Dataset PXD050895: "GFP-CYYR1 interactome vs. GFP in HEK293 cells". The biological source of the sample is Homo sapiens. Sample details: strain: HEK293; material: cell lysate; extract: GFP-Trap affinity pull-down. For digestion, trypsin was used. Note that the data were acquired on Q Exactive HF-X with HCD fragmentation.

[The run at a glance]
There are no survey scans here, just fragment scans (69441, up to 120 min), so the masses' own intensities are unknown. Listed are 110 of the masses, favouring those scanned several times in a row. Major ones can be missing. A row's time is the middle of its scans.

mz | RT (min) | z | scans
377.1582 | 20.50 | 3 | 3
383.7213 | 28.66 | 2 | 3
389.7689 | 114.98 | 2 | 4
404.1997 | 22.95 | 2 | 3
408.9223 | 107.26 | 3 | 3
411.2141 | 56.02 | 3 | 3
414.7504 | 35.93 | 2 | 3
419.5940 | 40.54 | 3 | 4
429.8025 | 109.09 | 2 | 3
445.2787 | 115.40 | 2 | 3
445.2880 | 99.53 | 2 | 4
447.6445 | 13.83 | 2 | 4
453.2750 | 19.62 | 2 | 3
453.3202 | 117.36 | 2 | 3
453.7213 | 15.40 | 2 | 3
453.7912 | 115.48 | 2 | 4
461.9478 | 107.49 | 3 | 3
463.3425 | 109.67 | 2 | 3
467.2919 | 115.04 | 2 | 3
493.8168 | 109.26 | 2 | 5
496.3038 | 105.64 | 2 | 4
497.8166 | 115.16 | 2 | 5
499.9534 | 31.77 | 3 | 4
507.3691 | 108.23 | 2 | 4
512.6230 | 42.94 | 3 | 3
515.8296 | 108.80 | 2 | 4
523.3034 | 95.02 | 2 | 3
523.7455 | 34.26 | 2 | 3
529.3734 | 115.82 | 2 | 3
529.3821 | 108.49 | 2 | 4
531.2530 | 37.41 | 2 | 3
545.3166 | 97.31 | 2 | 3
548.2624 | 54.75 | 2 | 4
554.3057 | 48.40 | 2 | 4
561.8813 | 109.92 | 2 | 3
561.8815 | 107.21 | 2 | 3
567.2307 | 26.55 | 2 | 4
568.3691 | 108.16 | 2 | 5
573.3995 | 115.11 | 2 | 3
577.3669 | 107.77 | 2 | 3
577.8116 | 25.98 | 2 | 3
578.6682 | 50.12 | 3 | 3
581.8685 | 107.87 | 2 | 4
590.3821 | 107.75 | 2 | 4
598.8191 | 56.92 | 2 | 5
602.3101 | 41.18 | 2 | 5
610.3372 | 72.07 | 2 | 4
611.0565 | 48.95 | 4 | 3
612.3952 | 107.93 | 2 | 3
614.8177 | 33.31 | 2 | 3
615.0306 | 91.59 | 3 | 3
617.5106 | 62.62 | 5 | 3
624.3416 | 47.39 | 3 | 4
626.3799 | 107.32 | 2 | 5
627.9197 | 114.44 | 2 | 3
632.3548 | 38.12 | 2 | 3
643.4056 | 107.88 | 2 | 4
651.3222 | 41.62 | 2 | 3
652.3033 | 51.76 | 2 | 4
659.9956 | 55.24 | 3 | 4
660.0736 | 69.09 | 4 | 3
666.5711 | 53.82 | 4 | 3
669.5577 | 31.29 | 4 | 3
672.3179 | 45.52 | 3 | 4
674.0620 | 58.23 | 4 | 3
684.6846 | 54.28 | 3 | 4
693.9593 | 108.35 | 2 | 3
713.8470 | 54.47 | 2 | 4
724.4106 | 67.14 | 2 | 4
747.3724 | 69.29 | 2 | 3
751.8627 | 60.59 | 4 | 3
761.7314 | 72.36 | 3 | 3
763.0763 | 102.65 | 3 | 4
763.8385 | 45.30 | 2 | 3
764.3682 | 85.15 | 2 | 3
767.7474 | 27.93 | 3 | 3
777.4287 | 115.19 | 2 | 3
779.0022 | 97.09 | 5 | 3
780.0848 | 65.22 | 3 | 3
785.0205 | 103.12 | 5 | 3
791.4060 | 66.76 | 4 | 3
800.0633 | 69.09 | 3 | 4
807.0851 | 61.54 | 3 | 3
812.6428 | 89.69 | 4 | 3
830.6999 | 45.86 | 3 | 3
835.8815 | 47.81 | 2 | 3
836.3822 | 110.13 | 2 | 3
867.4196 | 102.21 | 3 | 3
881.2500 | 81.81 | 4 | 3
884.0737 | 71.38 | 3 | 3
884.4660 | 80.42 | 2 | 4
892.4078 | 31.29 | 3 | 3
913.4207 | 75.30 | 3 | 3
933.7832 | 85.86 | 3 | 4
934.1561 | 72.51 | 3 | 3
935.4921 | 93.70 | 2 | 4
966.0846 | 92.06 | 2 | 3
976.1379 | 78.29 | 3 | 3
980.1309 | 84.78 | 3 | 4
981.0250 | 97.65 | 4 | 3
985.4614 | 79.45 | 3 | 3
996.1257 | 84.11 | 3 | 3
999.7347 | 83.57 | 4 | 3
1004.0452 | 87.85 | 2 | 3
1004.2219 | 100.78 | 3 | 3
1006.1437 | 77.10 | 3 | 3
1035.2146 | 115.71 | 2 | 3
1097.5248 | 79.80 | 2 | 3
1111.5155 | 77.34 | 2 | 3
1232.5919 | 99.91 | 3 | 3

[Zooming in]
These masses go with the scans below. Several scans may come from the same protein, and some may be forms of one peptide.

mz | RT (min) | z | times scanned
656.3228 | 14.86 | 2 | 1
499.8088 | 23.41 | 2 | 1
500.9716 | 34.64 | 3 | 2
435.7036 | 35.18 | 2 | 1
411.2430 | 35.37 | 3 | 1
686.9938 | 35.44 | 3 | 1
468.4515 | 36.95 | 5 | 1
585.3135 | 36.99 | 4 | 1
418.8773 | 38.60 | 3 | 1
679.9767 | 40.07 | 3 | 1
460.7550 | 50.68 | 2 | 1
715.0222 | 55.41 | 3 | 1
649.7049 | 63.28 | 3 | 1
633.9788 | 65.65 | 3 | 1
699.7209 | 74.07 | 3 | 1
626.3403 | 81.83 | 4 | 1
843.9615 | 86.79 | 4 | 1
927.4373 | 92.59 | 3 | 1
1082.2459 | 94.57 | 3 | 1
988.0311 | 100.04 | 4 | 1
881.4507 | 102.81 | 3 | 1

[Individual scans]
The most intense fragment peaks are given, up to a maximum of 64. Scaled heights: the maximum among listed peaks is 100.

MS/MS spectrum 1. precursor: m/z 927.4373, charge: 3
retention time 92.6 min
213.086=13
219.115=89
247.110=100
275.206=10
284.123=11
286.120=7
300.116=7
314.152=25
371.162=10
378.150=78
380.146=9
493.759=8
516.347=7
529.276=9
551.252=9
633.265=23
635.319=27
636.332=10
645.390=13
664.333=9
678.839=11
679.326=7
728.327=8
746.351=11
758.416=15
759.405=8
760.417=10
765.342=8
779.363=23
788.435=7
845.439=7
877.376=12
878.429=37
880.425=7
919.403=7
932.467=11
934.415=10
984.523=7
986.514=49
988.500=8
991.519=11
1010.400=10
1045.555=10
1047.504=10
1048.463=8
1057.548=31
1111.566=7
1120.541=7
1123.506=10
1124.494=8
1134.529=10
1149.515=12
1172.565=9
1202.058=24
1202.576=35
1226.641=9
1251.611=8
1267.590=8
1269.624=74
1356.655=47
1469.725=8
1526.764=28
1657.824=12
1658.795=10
Match: M(ox)VMPSWFDLMGLSPDAPEDEAGIKK (0.99)
Marked peaks:
y2: 275.206
y5: 516.347
y6: 645.390
y7: 760.417
y9: 986.514
y9^2: 493.759
y10: 1057.548
y10^2: 529.276
y11: 1172.565
y12: 1269.624
y12^2: 635.319
y13: 1356.655
y13^2: 678.839
y14: 1469.725
y15: 1526.764
y16: 1657.824
y22^2: 1202.058
y23^2: 1267.590
b2: 247.110
b3: 378.150
b8: 1010.400
b9: 1123.506
y12-H2O: 1251.611
b3-CH4SO: 314.152
b7-H2O: 877.376
a2: 219.115
int PD: 213.086
int PDA: 284.123
int SPD: 300.116
int PSWFD: 633.265
int PSWFDL: 746.351

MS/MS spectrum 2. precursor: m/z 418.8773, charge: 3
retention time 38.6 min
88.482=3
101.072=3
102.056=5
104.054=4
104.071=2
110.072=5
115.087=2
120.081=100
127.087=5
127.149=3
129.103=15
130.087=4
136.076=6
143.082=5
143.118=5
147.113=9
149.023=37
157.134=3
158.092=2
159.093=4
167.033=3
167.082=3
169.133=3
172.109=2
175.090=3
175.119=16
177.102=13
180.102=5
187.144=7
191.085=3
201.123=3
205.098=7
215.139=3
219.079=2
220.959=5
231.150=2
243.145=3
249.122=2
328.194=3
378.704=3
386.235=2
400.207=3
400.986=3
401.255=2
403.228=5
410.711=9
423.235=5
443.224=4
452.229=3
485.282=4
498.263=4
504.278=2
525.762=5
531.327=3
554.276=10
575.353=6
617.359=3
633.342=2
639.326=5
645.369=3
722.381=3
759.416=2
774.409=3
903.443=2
Match: FGFEENKIDR (0.90)
Marked peaks:
y1: 175.119
y3: 403.228
y4: 531.327
y5: 645.369
y6: 774.409
y7: 903.443
y7^2: 452.229
y8^2: 525.762
y9^2: 554.276
b2: 205.098
y1-NH3: 158.092
y6-H2O^2: 378.704
y7-H2O^2: 443.224
a2: 177.102
int NK: 243.145
immonium E: 102.056
immonium F: 120.081

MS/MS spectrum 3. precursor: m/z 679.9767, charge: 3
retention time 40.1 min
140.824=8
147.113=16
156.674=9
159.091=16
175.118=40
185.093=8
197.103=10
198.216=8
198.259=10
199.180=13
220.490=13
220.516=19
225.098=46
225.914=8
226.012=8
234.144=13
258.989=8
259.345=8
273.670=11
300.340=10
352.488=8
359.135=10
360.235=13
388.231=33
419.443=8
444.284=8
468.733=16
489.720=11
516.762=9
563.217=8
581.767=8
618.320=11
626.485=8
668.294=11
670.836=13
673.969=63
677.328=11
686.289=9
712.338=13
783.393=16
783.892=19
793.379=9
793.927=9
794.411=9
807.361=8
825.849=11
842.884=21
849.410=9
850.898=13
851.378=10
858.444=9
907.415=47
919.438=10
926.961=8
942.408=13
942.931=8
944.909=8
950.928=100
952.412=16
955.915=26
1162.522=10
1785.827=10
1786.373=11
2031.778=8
Match: HSENFAWTENRYDVNR (0.99)
Marked peaks:
y1: 175.118
y3: 388.231
y7^2: 468.733
y11^2: 712.338
y14^2: 907.415
y15^2: 950.928
b2: 225.098
b6: 686.289
b13^2: 825.849
y7-NH3: 919.438
a2: 197.103
precursor-H2O^3: 673.969
immonium W: 159.091

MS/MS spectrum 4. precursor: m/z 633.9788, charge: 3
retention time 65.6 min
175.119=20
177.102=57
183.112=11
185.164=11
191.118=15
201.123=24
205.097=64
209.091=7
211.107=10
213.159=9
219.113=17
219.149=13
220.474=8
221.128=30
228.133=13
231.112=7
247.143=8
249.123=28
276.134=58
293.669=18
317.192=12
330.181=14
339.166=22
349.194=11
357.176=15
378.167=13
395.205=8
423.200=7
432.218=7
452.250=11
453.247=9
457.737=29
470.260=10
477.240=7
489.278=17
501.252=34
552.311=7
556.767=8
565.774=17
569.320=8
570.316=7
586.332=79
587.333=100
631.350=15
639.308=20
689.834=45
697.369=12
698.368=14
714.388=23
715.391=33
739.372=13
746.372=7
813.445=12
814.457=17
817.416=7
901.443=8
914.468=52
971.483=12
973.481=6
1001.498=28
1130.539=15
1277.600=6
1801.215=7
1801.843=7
Match: GFAFVTFESPADAKDAAR (0.99)
Marked peaks:
y1: 175.119
y3: 317.192
y4: 432.218
y6: 631.350
y7: 746.372
y8: 817.416
y9: 914.468
y9^2: 457.737
y10: 1001.498
y10^2: 501.252
y11: 1130.539
y11^2: 565.774
y12: 1277.600
y12^2: 639.308
y13^2: 689.834
y14^2: 739.372
b2: 205.097
b3: 276.134
b4: 423.200
y11-H2O^2: 556.767
a2: 177.102
a4: 395.205
int VT-H2O: 183.112
int FA-CO: 191.118
int VT: 201.123
int FA: 219.113
int FV-CO: 219.149
int TF-CO: 221.128
int TF-H2O: 231.112
int FV: 247.143
int TF: 249.123
int TFE: 378.167

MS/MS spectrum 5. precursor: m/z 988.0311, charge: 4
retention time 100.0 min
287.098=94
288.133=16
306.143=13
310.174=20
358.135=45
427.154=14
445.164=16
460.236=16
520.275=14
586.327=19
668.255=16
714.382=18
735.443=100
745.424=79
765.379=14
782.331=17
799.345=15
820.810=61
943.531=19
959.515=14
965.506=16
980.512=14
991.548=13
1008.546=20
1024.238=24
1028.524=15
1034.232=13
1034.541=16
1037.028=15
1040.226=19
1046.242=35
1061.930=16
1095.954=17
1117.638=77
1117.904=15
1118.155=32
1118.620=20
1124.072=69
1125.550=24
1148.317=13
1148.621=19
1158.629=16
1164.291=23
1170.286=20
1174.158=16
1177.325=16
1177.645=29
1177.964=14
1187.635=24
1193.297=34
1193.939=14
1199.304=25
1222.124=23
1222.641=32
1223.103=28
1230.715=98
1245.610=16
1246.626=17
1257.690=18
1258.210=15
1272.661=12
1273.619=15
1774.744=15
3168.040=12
Match: no reliable match

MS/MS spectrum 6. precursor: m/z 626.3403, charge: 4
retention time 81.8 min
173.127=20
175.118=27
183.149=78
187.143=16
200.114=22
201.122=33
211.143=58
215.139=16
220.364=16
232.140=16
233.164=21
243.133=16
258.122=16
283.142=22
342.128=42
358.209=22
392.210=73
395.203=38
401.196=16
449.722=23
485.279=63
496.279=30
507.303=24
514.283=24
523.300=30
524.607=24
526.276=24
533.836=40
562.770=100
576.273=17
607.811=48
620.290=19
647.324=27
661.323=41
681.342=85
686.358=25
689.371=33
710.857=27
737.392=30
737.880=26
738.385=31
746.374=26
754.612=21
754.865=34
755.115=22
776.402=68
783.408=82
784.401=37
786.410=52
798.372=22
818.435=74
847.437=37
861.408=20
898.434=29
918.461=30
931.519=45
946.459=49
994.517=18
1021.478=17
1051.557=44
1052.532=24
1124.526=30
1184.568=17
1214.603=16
Match: KQLDYLGIPLFYGSGLTEFKGR (0.99)
Marked peaks:
y1: 175.118
y2: 232.140
y4: 507.303
y6: 737.392
y9: 994.517
y10: 1051.557
y10^2: 526.276
y11: 1214.603
y11^2: 607.811
y12^2: 681.342
y13^2: 737.880
y14^2: 786.410
y14^3: 524.607
b4: 485.279
b7: 818.435
b8: 931.519
int PLF: 358.209
y13^2 iso1: 738.385
Likely co-fragmented peptide: IGLAEEIRHMFHVAWVDPEDPYKGYR (5+), giving y3 395.203, y4 523.300, y5 686.358, y6 783.408, y7 898.434, y9 1124.526

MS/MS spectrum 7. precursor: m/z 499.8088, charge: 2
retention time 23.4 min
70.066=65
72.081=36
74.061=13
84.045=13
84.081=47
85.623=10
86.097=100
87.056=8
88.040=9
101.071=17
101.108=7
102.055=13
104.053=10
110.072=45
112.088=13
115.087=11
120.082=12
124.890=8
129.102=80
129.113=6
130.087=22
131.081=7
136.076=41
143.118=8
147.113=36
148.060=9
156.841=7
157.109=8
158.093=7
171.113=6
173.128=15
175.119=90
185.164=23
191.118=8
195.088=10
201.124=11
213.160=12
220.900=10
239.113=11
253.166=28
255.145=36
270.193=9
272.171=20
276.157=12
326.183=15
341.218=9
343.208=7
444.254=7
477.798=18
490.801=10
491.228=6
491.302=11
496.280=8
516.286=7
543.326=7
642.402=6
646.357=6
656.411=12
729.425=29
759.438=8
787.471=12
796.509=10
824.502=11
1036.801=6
Match: LRSVVTPAR (0.98)
Marked peaks:
y1: 175.119
y3: 343.208
y4: 444.254
y5: 543.326
y5^2: 272.171
y6: 642.402
y7: 729.425
b2: 270.193
b6: 656.411
b8: 824.502
y1-H2O: 157.109
y1-NH3: 158.093
y3-NH3: 326.183
b2-NH3: 253.166
a8: 796.509
precursor-H2O^2: 490.801
precursor-NH3^2: 491.302
int VT-CO: 173.128
int VT: 201.124
immonium P: 70.066
immonium V: 72.081
immonium T: 74.061
immonium L/I: 86.097
immonium R-NH3: 112.088
immonium R: 129.113

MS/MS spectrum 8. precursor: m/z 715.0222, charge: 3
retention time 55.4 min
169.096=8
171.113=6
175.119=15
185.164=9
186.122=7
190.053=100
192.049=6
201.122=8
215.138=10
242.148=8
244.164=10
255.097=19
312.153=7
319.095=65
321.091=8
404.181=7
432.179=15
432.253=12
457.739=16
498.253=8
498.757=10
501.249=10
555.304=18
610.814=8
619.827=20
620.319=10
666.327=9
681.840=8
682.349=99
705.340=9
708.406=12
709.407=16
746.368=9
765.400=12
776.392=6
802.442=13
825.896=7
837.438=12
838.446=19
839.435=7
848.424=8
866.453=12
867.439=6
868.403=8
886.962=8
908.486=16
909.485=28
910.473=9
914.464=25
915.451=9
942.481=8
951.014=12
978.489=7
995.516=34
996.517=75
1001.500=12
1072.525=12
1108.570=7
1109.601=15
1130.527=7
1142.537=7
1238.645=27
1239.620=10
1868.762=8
Relative to scan 4, the neutral mass is about 243.13 Da heavier. Recurring here: scan 4's y1, y7, y9, y9^2, y10, y10^2 and y11. Shifted by that mass: scan 4's b4 to 666.327 (b6 here).
Match: SRGFAFVTFESPADAKDAAR (0.90)
Marked peaks:
y1: 175.119
y7: 746.368
y9: 914.464
y9^2: 457.739
y10: 1001.500
y10^2: 501.249
y11: 1130.527
y16^2: 848.424
b6: 666.327
b7: 765.400
b8: 866.453
b10: 1142.537
b9-H2O: 995.516
b9-H2O^2: 498.253
b9-NH3^2: 498.757

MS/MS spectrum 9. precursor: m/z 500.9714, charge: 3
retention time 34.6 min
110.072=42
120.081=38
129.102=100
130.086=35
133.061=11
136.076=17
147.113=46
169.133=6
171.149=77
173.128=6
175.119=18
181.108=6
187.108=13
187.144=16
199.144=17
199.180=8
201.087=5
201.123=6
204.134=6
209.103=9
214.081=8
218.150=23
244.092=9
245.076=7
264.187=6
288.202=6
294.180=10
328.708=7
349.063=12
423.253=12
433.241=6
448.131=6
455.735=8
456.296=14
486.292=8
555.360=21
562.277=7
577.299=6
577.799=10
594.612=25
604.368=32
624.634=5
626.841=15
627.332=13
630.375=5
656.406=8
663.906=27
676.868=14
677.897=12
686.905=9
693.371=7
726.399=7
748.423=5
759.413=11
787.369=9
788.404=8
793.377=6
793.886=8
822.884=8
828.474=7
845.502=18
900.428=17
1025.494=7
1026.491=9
Match: LRSVVTPARVQFK (0.90)
Marked peaks:
y1: 147.113
y2: 294.180
y7: 845.502
y7^2: 423.253
b4: 456.296
b5: 555.360
b6: 656.406
b6^2: 328.708
b11^2: 604.368
b12^2: 677.897
y1-H2O: 129.102
y1-NH3: 130.086
y7-NH3: 828.474
immonium F: 120.081

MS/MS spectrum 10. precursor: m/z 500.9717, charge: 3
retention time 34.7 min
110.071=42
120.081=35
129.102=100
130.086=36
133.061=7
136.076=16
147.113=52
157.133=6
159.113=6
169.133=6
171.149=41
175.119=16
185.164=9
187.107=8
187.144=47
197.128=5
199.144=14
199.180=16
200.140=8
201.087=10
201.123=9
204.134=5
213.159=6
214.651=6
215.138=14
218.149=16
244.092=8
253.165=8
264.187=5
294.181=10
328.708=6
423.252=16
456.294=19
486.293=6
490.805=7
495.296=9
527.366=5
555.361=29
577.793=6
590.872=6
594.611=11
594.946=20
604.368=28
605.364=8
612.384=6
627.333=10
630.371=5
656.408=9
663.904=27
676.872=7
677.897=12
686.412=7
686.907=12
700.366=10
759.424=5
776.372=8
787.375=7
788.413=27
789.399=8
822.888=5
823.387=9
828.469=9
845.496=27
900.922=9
Same precursor as scan 9 and at about the same time. Shared peaks include that scan's b6, b6^2, b11^2, b12^2, y1, y2, y7 and y7^2.
Match: LRSVVTPARVQFK (0.99)
Marked peaks:
y1: 147.113
y2: 294.181
y7: 845.496
y7^2: 423.252
b4: 456.294
b5: 555.361
b6: 656.408
b6^2: 328.708
b9^2: 490.805
b11^2: 604.368
b12^2: 677.897
y1-H2O: 129.102
y1-NH3: 130.086
y7-NH3: 828.469
b2-NH3: 253.165
a5: 527.366
precursor-NH3^3: 495.296
immonium F: 120.081

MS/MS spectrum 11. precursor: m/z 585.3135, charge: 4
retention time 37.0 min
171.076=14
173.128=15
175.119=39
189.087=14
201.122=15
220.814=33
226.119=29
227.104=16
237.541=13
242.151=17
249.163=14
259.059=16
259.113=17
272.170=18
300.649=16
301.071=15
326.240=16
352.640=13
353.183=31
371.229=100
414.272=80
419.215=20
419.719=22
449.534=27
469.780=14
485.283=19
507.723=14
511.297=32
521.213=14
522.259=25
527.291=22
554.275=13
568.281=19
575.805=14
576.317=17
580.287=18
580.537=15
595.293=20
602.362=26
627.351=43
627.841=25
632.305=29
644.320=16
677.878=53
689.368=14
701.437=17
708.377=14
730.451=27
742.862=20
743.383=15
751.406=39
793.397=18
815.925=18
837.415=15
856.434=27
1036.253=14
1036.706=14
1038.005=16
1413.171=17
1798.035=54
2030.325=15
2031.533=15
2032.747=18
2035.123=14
Match: KGHNGTIEFTSLDAHKGVALSR (0.90)
Marked peaks:
y1: 175.119
y6: 602.362
y7: 730.451
y9^2: 469.780
y10^2: 527.291
y12^2: 627.351
y13^2: 677.878
y14^2: 751.406
y15^2: 815.925
b6: 595.293
b7: 708.377
b8: 837.415
b8^2: 419.215
int VALS: 371.229

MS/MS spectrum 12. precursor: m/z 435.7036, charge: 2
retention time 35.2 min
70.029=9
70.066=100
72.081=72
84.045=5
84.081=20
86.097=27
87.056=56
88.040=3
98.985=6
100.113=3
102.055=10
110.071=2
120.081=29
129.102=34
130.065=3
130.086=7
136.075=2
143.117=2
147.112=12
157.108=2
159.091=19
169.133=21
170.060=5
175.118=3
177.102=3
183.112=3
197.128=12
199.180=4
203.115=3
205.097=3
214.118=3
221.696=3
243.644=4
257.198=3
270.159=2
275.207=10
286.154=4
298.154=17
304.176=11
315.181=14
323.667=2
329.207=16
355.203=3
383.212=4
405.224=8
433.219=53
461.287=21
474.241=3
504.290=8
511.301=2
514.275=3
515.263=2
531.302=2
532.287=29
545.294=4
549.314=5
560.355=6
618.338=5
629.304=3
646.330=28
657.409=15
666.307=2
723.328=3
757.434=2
Match: FGFEENK (0.90)
Marked peaks:
y1: 147.112
y5: 666.307
y6: 723.328
b2: 205.097
y1-H2O: 129.102
y1-NH3: 130.086
a2: 177.102
immonium E-H2O: 84.045
immonium K-NH3: 84.081
immonium N: 87.056
immonium E: 102.055
immonium F: 120.081

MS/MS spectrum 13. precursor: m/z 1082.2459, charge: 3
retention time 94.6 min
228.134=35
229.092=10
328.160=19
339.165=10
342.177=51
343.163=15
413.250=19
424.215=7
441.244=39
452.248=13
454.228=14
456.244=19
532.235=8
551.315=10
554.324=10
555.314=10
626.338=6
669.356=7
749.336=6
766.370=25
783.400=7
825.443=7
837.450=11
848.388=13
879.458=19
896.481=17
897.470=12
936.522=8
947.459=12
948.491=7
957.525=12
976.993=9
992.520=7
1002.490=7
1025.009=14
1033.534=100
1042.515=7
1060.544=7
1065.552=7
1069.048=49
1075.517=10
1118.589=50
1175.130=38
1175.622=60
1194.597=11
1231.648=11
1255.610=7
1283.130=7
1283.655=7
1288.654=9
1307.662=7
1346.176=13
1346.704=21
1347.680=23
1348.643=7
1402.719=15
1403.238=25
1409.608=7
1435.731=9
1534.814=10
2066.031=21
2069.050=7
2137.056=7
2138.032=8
Match: INNVIDNLIVAPGTFEVQIEEVRQVGSYK (0.99)
Marked peaks:
y4: 454.228
y7: 837.450
y8: 936.522
y9: 1065.552
y10: 1194.597
y12: 1435.731
y13: 1534.814
y18: 2066.031
y18^2: 1033.534
y19: 2137.056
y19^2: 1069.048
y20^2: 1118.589
y21^2: 1175.130
y22^2: 1231.648
y25^2: 1402.719
b2: 228.134
b3: 342.177
b4: 441.244
b5: 554.324
b6: 669.356
b7: 783.400
b8: 896.481
b24^2: 1346.704
y15-NH3^2: 897.470
y18-NH3^2: 1025.009
y19-NH3^2: 1060.544
b4-NH3: 424.215
b7-NH3: 766.370
b8-NH3: 879.458
a4: 413.250
int NN: 229.092
int NNV: 328.160
int IDNL: 456.244
int PGTFE: 532.235
y21^2 iso1: 1175.622

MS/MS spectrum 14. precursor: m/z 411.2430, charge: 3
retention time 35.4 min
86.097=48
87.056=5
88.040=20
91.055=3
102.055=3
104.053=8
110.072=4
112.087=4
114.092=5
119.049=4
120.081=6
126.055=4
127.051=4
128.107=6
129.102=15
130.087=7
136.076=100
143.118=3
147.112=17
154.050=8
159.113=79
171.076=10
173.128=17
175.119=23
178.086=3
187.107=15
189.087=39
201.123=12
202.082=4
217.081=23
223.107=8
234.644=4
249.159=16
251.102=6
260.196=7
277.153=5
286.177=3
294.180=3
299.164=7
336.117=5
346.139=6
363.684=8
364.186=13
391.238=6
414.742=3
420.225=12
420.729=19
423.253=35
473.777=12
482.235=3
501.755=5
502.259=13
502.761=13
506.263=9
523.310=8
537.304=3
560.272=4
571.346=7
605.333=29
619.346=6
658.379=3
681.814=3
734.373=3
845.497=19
Against scan 9, the neutral mass is about 269.19 Da lighter. Shared peaks include scan 9's y1, y2, y7 and y7^2. Moved by the same mass: scan 9's b4 to 187.107 (b2 here), b5 to 286.177 (b3 here).
Match: SVVTPARVQFK (0.99)
Marked peaks:
y1: 147.112
y2: 294.180
y7: 845.497
y7^2: 423.253
y8^2: 473.777
y9^2: 523.310
b2: 187.107
b3: 286.177
y1-H2O: 129.102
y1-NH3: 130.087
y2-NH3: 277.153
y7-NH3^2: 414.742
b6-H2O: 537.304
a2: 159.113
immonium R-NH3: 112.087
immonium F: 120.081

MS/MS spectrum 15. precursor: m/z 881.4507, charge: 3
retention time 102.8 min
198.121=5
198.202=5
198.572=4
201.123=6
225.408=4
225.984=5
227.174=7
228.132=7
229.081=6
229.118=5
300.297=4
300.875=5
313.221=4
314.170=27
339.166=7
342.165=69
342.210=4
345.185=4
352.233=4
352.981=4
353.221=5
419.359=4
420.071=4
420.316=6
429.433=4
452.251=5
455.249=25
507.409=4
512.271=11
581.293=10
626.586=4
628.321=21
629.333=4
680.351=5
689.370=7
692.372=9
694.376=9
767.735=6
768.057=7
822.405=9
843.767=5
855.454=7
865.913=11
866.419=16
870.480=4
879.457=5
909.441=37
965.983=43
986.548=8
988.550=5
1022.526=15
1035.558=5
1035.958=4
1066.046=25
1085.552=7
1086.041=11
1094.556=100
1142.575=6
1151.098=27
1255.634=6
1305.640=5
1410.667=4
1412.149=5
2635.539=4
Match: (ac)-ADLLGSILSSMEKPPSLGDQETRR (0.99)
Marked peaks:
y5: 689.370
y5^2: 345.185
y11: 1255.634
y11^2: 628.321
y12^2: 692.372
y14^2: 822.405
y16^2: 909.441
y17^2: 965.983
y18^2: 1022.526
y19^2: 1066.046
y20^2: 1094.556
y21^2: 1151.098
y21^3: 767.735
y23^3: 843.767
b2: 229.081
b3: 342.165
b4: 455.249
b5: 512.271
y20-H2O^2: 1085.552
y20-NH3^2: 1086.041
y21-NH3^2: 1142.575
b6-H2O: 581.293
b7-H2O: 694.376
a3: 314.170
int SI: 201.123
int LL: 227.174
int DL: 229.118
int EKPP: 452.251

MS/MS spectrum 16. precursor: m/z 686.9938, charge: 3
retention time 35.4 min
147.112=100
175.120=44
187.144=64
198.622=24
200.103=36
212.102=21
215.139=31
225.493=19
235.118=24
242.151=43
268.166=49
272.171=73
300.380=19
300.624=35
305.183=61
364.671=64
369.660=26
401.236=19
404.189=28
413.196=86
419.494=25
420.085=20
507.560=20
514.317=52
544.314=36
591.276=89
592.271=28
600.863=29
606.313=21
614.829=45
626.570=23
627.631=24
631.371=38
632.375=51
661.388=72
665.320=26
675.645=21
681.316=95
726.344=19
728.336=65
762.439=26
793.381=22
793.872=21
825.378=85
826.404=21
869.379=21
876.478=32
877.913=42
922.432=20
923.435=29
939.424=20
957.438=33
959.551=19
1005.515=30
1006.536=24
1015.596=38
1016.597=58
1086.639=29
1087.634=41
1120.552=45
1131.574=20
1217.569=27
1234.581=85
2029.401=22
Match: RIMLFTNEDNPHGNDSAK (0.99)
Marked peaks:
y1: 147.112
y3: 305.183
y6: 591.276
y7: 728.336
y7^2: 364.671
y8: 825.378
y8^2: 413.196
y9: 939.424
b3: 401.236
b4: 514.317
b5: 661.388
b6: 762.439
b7: 876.478
b8: 1005.515
b9: 1120.552
b10: 1234.581
b15^2: 877.913
y8-H2O^2: 404.189
b10-NH3: 1217.569
b12-NH3^2: 726.344
b15-NH3^2: 869.379
precursor-NH3^3: 681.316
int NP: 212.102
int PH: 235.118

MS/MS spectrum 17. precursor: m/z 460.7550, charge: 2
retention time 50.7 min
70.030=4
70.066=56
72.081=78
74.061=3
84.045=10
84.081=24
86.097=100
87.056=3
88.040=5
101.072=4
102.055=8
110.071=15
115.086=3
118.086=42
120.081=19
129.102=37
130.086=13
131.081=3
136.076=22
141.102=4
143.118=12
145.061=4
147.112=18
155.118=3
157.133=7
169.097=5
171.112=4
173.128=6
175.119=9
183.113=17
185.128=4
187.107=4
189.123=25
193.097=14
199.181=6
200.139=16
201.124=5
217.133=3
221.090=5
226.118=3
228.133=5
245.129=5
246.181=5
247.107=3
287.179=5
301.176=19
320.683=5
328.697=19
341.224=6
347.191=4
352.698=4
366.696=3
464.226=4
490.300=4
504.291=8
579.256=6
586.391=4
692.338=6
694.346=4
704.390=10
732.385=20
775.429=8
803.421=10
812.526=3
Match: ALRYPMAV (0.99)
Marked peaks:
y1: 118.086
y2: 189.123
b2: 185.128
b4: 504.291
b5^2: 301.176
b6: 732.385
b6^2: 366.696
b7: 803.421
y2-H2O: 171.112
a2: 157.133
a6: 704.390
a7: 775.429
immonium P: 70.066
immonium V: 72.081
immonium L/I: 86.097
immonium Y: 136.076

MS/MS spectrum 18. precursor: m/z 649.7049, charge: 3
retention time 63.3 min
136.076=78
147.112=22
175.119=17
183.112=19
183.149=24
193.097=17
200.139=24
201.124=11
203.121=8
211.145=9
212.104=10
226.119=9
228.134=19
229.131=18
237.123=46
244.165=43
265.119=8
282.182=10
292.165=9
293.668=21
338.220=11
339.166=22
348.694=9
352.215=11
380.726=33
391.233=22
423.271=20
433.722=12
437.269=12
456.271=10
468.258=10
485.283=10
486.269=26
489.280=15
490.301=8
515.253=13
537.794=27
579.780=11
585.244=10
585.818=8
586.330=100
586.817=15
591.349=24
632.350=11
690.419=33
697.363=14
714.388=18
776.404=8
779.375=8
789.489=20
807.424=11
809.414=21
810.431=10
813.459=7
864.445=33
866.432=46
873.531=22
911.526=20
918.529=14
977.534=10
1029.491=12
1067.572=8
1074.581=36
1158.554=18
Match: KILNPHGIPLGPLDFSTK (0.90)
Marked peaks:
y1: 147.112
y7: 807.424
y8: 864.445
y9: 977.534
y10: 1074.581
y10^2: 537.794
b6^2: 352.215
b7^2: 380.726
b8: 873.531
b8^2: 437.269
y11-NH3^2: 585.818

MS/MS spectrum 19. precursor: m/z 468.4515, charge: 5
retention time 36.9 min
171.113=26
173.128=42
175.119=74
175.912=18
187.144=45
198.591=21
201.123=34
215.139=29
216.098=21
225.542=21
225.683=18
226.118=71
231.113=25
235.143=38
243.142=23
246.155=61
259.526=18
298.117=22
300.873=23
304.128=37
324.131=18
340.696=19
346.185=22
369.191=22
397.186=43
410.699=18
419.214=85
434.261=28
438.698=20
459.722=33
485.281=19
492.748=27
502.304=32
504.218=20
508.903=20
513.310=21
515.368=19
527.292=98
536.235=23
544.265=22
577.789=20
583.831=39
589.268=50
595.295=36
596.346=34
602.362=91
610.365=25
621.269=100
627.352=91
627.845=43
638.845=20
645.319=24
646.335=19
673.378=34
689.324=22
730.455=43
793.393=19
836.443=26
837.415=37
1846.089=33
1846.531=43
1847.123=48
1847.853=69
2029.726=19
Same neutral mass as scan 11, in a different charge state and at about the same time. Shared peaks include that scan's b6, b8, b8^2, y1, y6, y7, y10^2 and y12^2.
Match: KGHNGTIEFTSLDAHKGVALSR (0.90)
Marked peaks:
y1: 175.119
y6: 602.362
y7: 730.455
y8^2: 434.261
y10^2: 527.292
y11^2: 583.831
y12^2: 627.352
b6: 595.295
b8: 837.415
b8^2: 419.214
b9^2: 492.748
b8-NH3^2: 410.699
b11-H2O^2: 577.789
int DAH: 324.131

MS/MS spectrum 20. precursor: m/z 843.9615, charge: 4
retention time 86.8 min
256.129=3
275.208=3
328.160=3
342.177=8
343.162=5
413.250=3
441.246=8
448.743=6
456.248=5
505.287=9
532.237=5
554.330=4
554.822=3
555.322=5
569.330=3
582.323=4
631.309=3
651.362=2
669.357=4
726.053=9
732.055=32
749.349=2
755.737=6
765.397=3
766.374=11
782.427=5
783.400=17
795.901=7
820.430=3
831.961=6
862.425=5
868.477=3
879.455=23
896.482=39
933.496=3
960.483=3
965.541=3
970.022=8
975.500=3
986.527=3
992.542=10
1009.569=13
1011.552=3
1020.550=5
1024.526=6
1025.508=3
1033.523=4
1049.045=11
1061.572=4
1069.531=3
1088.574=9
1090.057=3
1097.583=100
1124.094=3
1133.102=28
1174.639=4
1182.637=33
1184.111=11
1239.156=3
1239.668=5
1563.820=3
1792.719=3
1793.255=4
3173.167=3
Against scan 13, this peptide measures about 128.10 Da heavier. Shared peaks include scan 13's b3, b4, b5, b6, b7 and b8. Shifted by that mass, divided by the ion's charge: scan 13's y4 to 582.323 (y5 here), y7 to 965.541 (y8 here), y18^2 to 1097.583 (y19^2 here), y19^2 to 1133.102 (y20^2 here), y20^2 to 1182.637 (y21^2 here).
Match: INNVIDNLIVAPGTFEVQIEEVRQVGSYKK (0.99)
Marked peaks:
y2: 275.208
y5: 582.323
y8: 965.541
y13^2: 782.427
y14^2: 831.961
y16^2: 970.022
y17^2: 1020.550
y18^2: 1049.045
y19^2: 1097.583
y19^3: 732.055
y20^2: 1133.102
y20^3: 755.737
y21^2: 1182.637
y22^2: 1239.156
b3: 342.177
b4: 441.246
b5: 554.330
b6: 669.357
b7: 783.400
b8: 896.482
b9: 1009.569
y17-H2O^2: 1011.552
y19-H2O^2: 1088.574
y20-H2O^2: 1124.094
b7-H2O: 765.397
b7-NH3: 766.374
b8-NH3: 879.455
b9-NH3: 992.542
a4: 413.250
int PGT: 256.129
int NNV: 328.160
int IDN: 343.162
int IDNL: 456.248
int PGTFE: 532.237
int PGTFEV: 631.309
y22^2 iso1: 1239.668

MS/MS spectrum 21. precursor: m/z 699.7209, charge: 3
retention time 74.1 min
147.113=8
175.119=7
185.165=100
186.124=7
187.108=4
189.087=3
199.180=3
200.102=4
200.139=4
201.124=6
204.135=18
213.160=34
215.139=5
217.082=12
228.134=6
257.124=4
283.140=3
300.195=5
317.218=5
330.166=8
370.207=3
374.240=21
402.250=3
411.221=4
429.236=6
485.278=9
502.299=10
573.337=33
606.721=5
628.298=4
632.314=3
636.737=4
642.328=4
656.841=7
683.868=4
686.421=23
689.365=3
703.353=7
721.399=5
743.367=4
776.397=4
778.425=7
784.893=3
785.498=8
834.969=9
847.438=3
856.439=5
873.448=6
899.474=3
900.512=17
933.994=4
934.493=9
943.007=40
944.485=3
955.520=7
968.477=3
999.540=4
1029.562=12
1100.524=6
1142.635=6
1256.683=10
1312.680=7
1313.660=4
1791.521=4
Match: VISELNGKNIEDVIAQGIGK (0.99)
Marked peaks:
y1: 147.113
y2: 204.135
y3: 317.218
y4: 374.240
y5: 502.299
y6: 573.337
y7: 686.421
y9: 900.512
y10: 1029.562
y11: 1142.635
y12: 1256.683
y14^2: 721.399
y15^2: 778.425
y16^2: 834.969
y18^2: 943.007
y19^2: 999.540
b2: 213.160
b3: 300.195
b4: 429.236
b9: 955.520
b12: 1312.680
b12^2: 656.841
y2-H2O: 186.124
y2-NH3: 187.108
y5-NH3: 485.278
y18-H2O^2: 933.994
y18-NH3^2: 934.493
b4-H2O: 411.221
a2: 185.165
int SE-CO: 189.087
int AQ: 200.102
int LN-CO: 200.139
int IS: 201.124
int SE: 217.082
int LN: 228.134
int AQG: 257.124
int ISE: 330.166
int IAQG: 370.207

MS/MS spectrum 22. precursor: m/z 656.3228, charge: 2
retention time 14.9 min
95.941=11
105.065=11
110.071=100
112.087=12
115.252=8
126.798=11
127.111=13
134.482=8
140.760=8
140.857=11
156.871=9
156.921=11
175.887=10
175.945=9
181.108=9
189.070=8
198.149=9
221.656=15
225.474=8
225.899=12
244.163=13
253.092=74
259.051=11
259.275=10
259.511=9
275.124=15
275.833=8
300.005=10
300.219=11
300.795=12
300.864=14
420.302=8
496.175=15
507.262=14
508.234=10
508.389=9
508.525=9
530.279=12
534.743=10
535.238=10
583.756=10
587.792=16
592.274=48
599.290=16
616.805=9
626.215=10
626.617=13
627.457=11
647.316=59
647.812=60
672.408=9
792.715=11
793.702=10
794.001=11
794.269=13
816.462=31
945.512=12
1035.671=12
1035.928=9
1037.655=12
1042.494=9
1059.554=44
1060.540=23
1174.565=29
Match: HDNEGSGSKRPK (0.99)
Marked peaks:
y2: 244.163
y6: 672.408
y8: 816.462
y9: 945.512
y10: 1059.554
y10^2: 530.279
y11: 1174.565
y11^2: 587.792
b2: 253.092
b4: 496.175
b10^2: 534.743
precursor-H2O^2: 647.316
precursor-NH3^2: 647.812
immonium H: 110.071
immonium R-NH3: 112.087

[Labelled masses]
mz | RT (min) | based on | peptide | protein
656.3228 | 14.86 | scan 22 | HDNEGSGSKRPK | XRCC6
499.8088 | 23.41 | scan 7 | LRSVVTPAR | LYPLA2
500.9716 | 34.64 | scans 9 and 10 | LRSVVTPARVQFK | LYPLA2
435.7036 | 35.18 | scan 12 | FGFEENK | MND1 (or a close relative)
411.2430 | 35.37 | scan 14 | SVVTPARVQFK | LYPLA2
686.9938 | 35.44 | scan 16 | RIMLFTNEDNPHGNDSAK | XRCC6
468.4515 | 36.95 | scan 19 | KGHNGTIEFTSLDAHKGVALSR | VRK2
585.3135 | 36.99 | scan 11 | KGHNGTIEFTSLDAHKGVALSR | VRK2
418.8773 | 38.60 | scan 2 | FGFEENKIDR | MND1
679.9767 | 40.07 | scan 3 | HSENFAWTENRYDVNR | GPBP1
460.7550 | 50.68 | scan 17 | ALRYPMAV | RPL36
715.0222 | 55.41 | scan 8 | SRGFAFVTFESPADAKDAAR | RBMX (or a close relative)
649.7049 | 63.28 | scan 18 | KILNPHGIPLGPLDFSTK | VRK2
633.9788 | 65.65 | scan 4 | GFAFVTFESPADAKDAAR | RBMX (or a close relative)
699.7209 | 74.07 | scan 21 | VISELNGKNIEDVIAQGIGK | RPLP2
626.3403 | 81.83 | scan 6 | KQLDYLGIPLFYGSGLTEFKGR | VRK2
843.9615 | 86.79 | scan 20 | INNVIDNLIVAPGTFEVQIEEVRQVGSYKK | ILF2
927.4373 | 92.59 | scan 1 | M(ox)VMPSWFDLMGLSPDAPEDEAGIKK | LYPLA2
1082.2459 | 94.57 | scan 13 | INNVIDNLIVAPGTFEVQIEEVRQVGSYK | ILF2
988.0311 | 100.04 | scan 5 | not assigned | -
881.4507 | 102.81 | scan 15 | (ac)-ADLLGSILSSMEKPPSLGDQETRR | SPAG7

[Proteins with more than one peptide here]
- Scans 1, 7, 9, 10 and 14: 4 peptides of Acyl-protein thioesterase 2 (LYPLA2, O95372). These scans cover residues 70-94 and 191-203 of its 231 residues.
- Scans 2 and 12: 2 peptides of Meiotic nuclear division protein 1 homolog (MND1, Q9BWT6). These scans cover residues 184-193 of its 205 residues. 1 of the peptides could also come from a close relative.
- Scans 4 and 8: 2 peptides of RNA-binding motif protein, X chromosome (RBMX, P38159). These scans cover residues 48-67 of its 391 residues. Each could also come from a close relative.
- Scans 6, 11, 18 and 19: 3 peptides of Serine/threonine-protein kinase VRK2 (VRK2, Q86Y07). These scans cover residues 93-114, 208-229 and 311-328 of its 508 residues.
- Scans 13 and 20: 2 peptides of Interleukin enhancer-binding factor 2 (ILF2, Q12905). These scans cover residues 81-110 of its 390 residues.
- Scans 16 and 22: 2 peptides of X-ray repair cross-complementing protein 6 (XRCC6, P12956). These scans cover residues 165-182 and 545-556 of its 609 residues.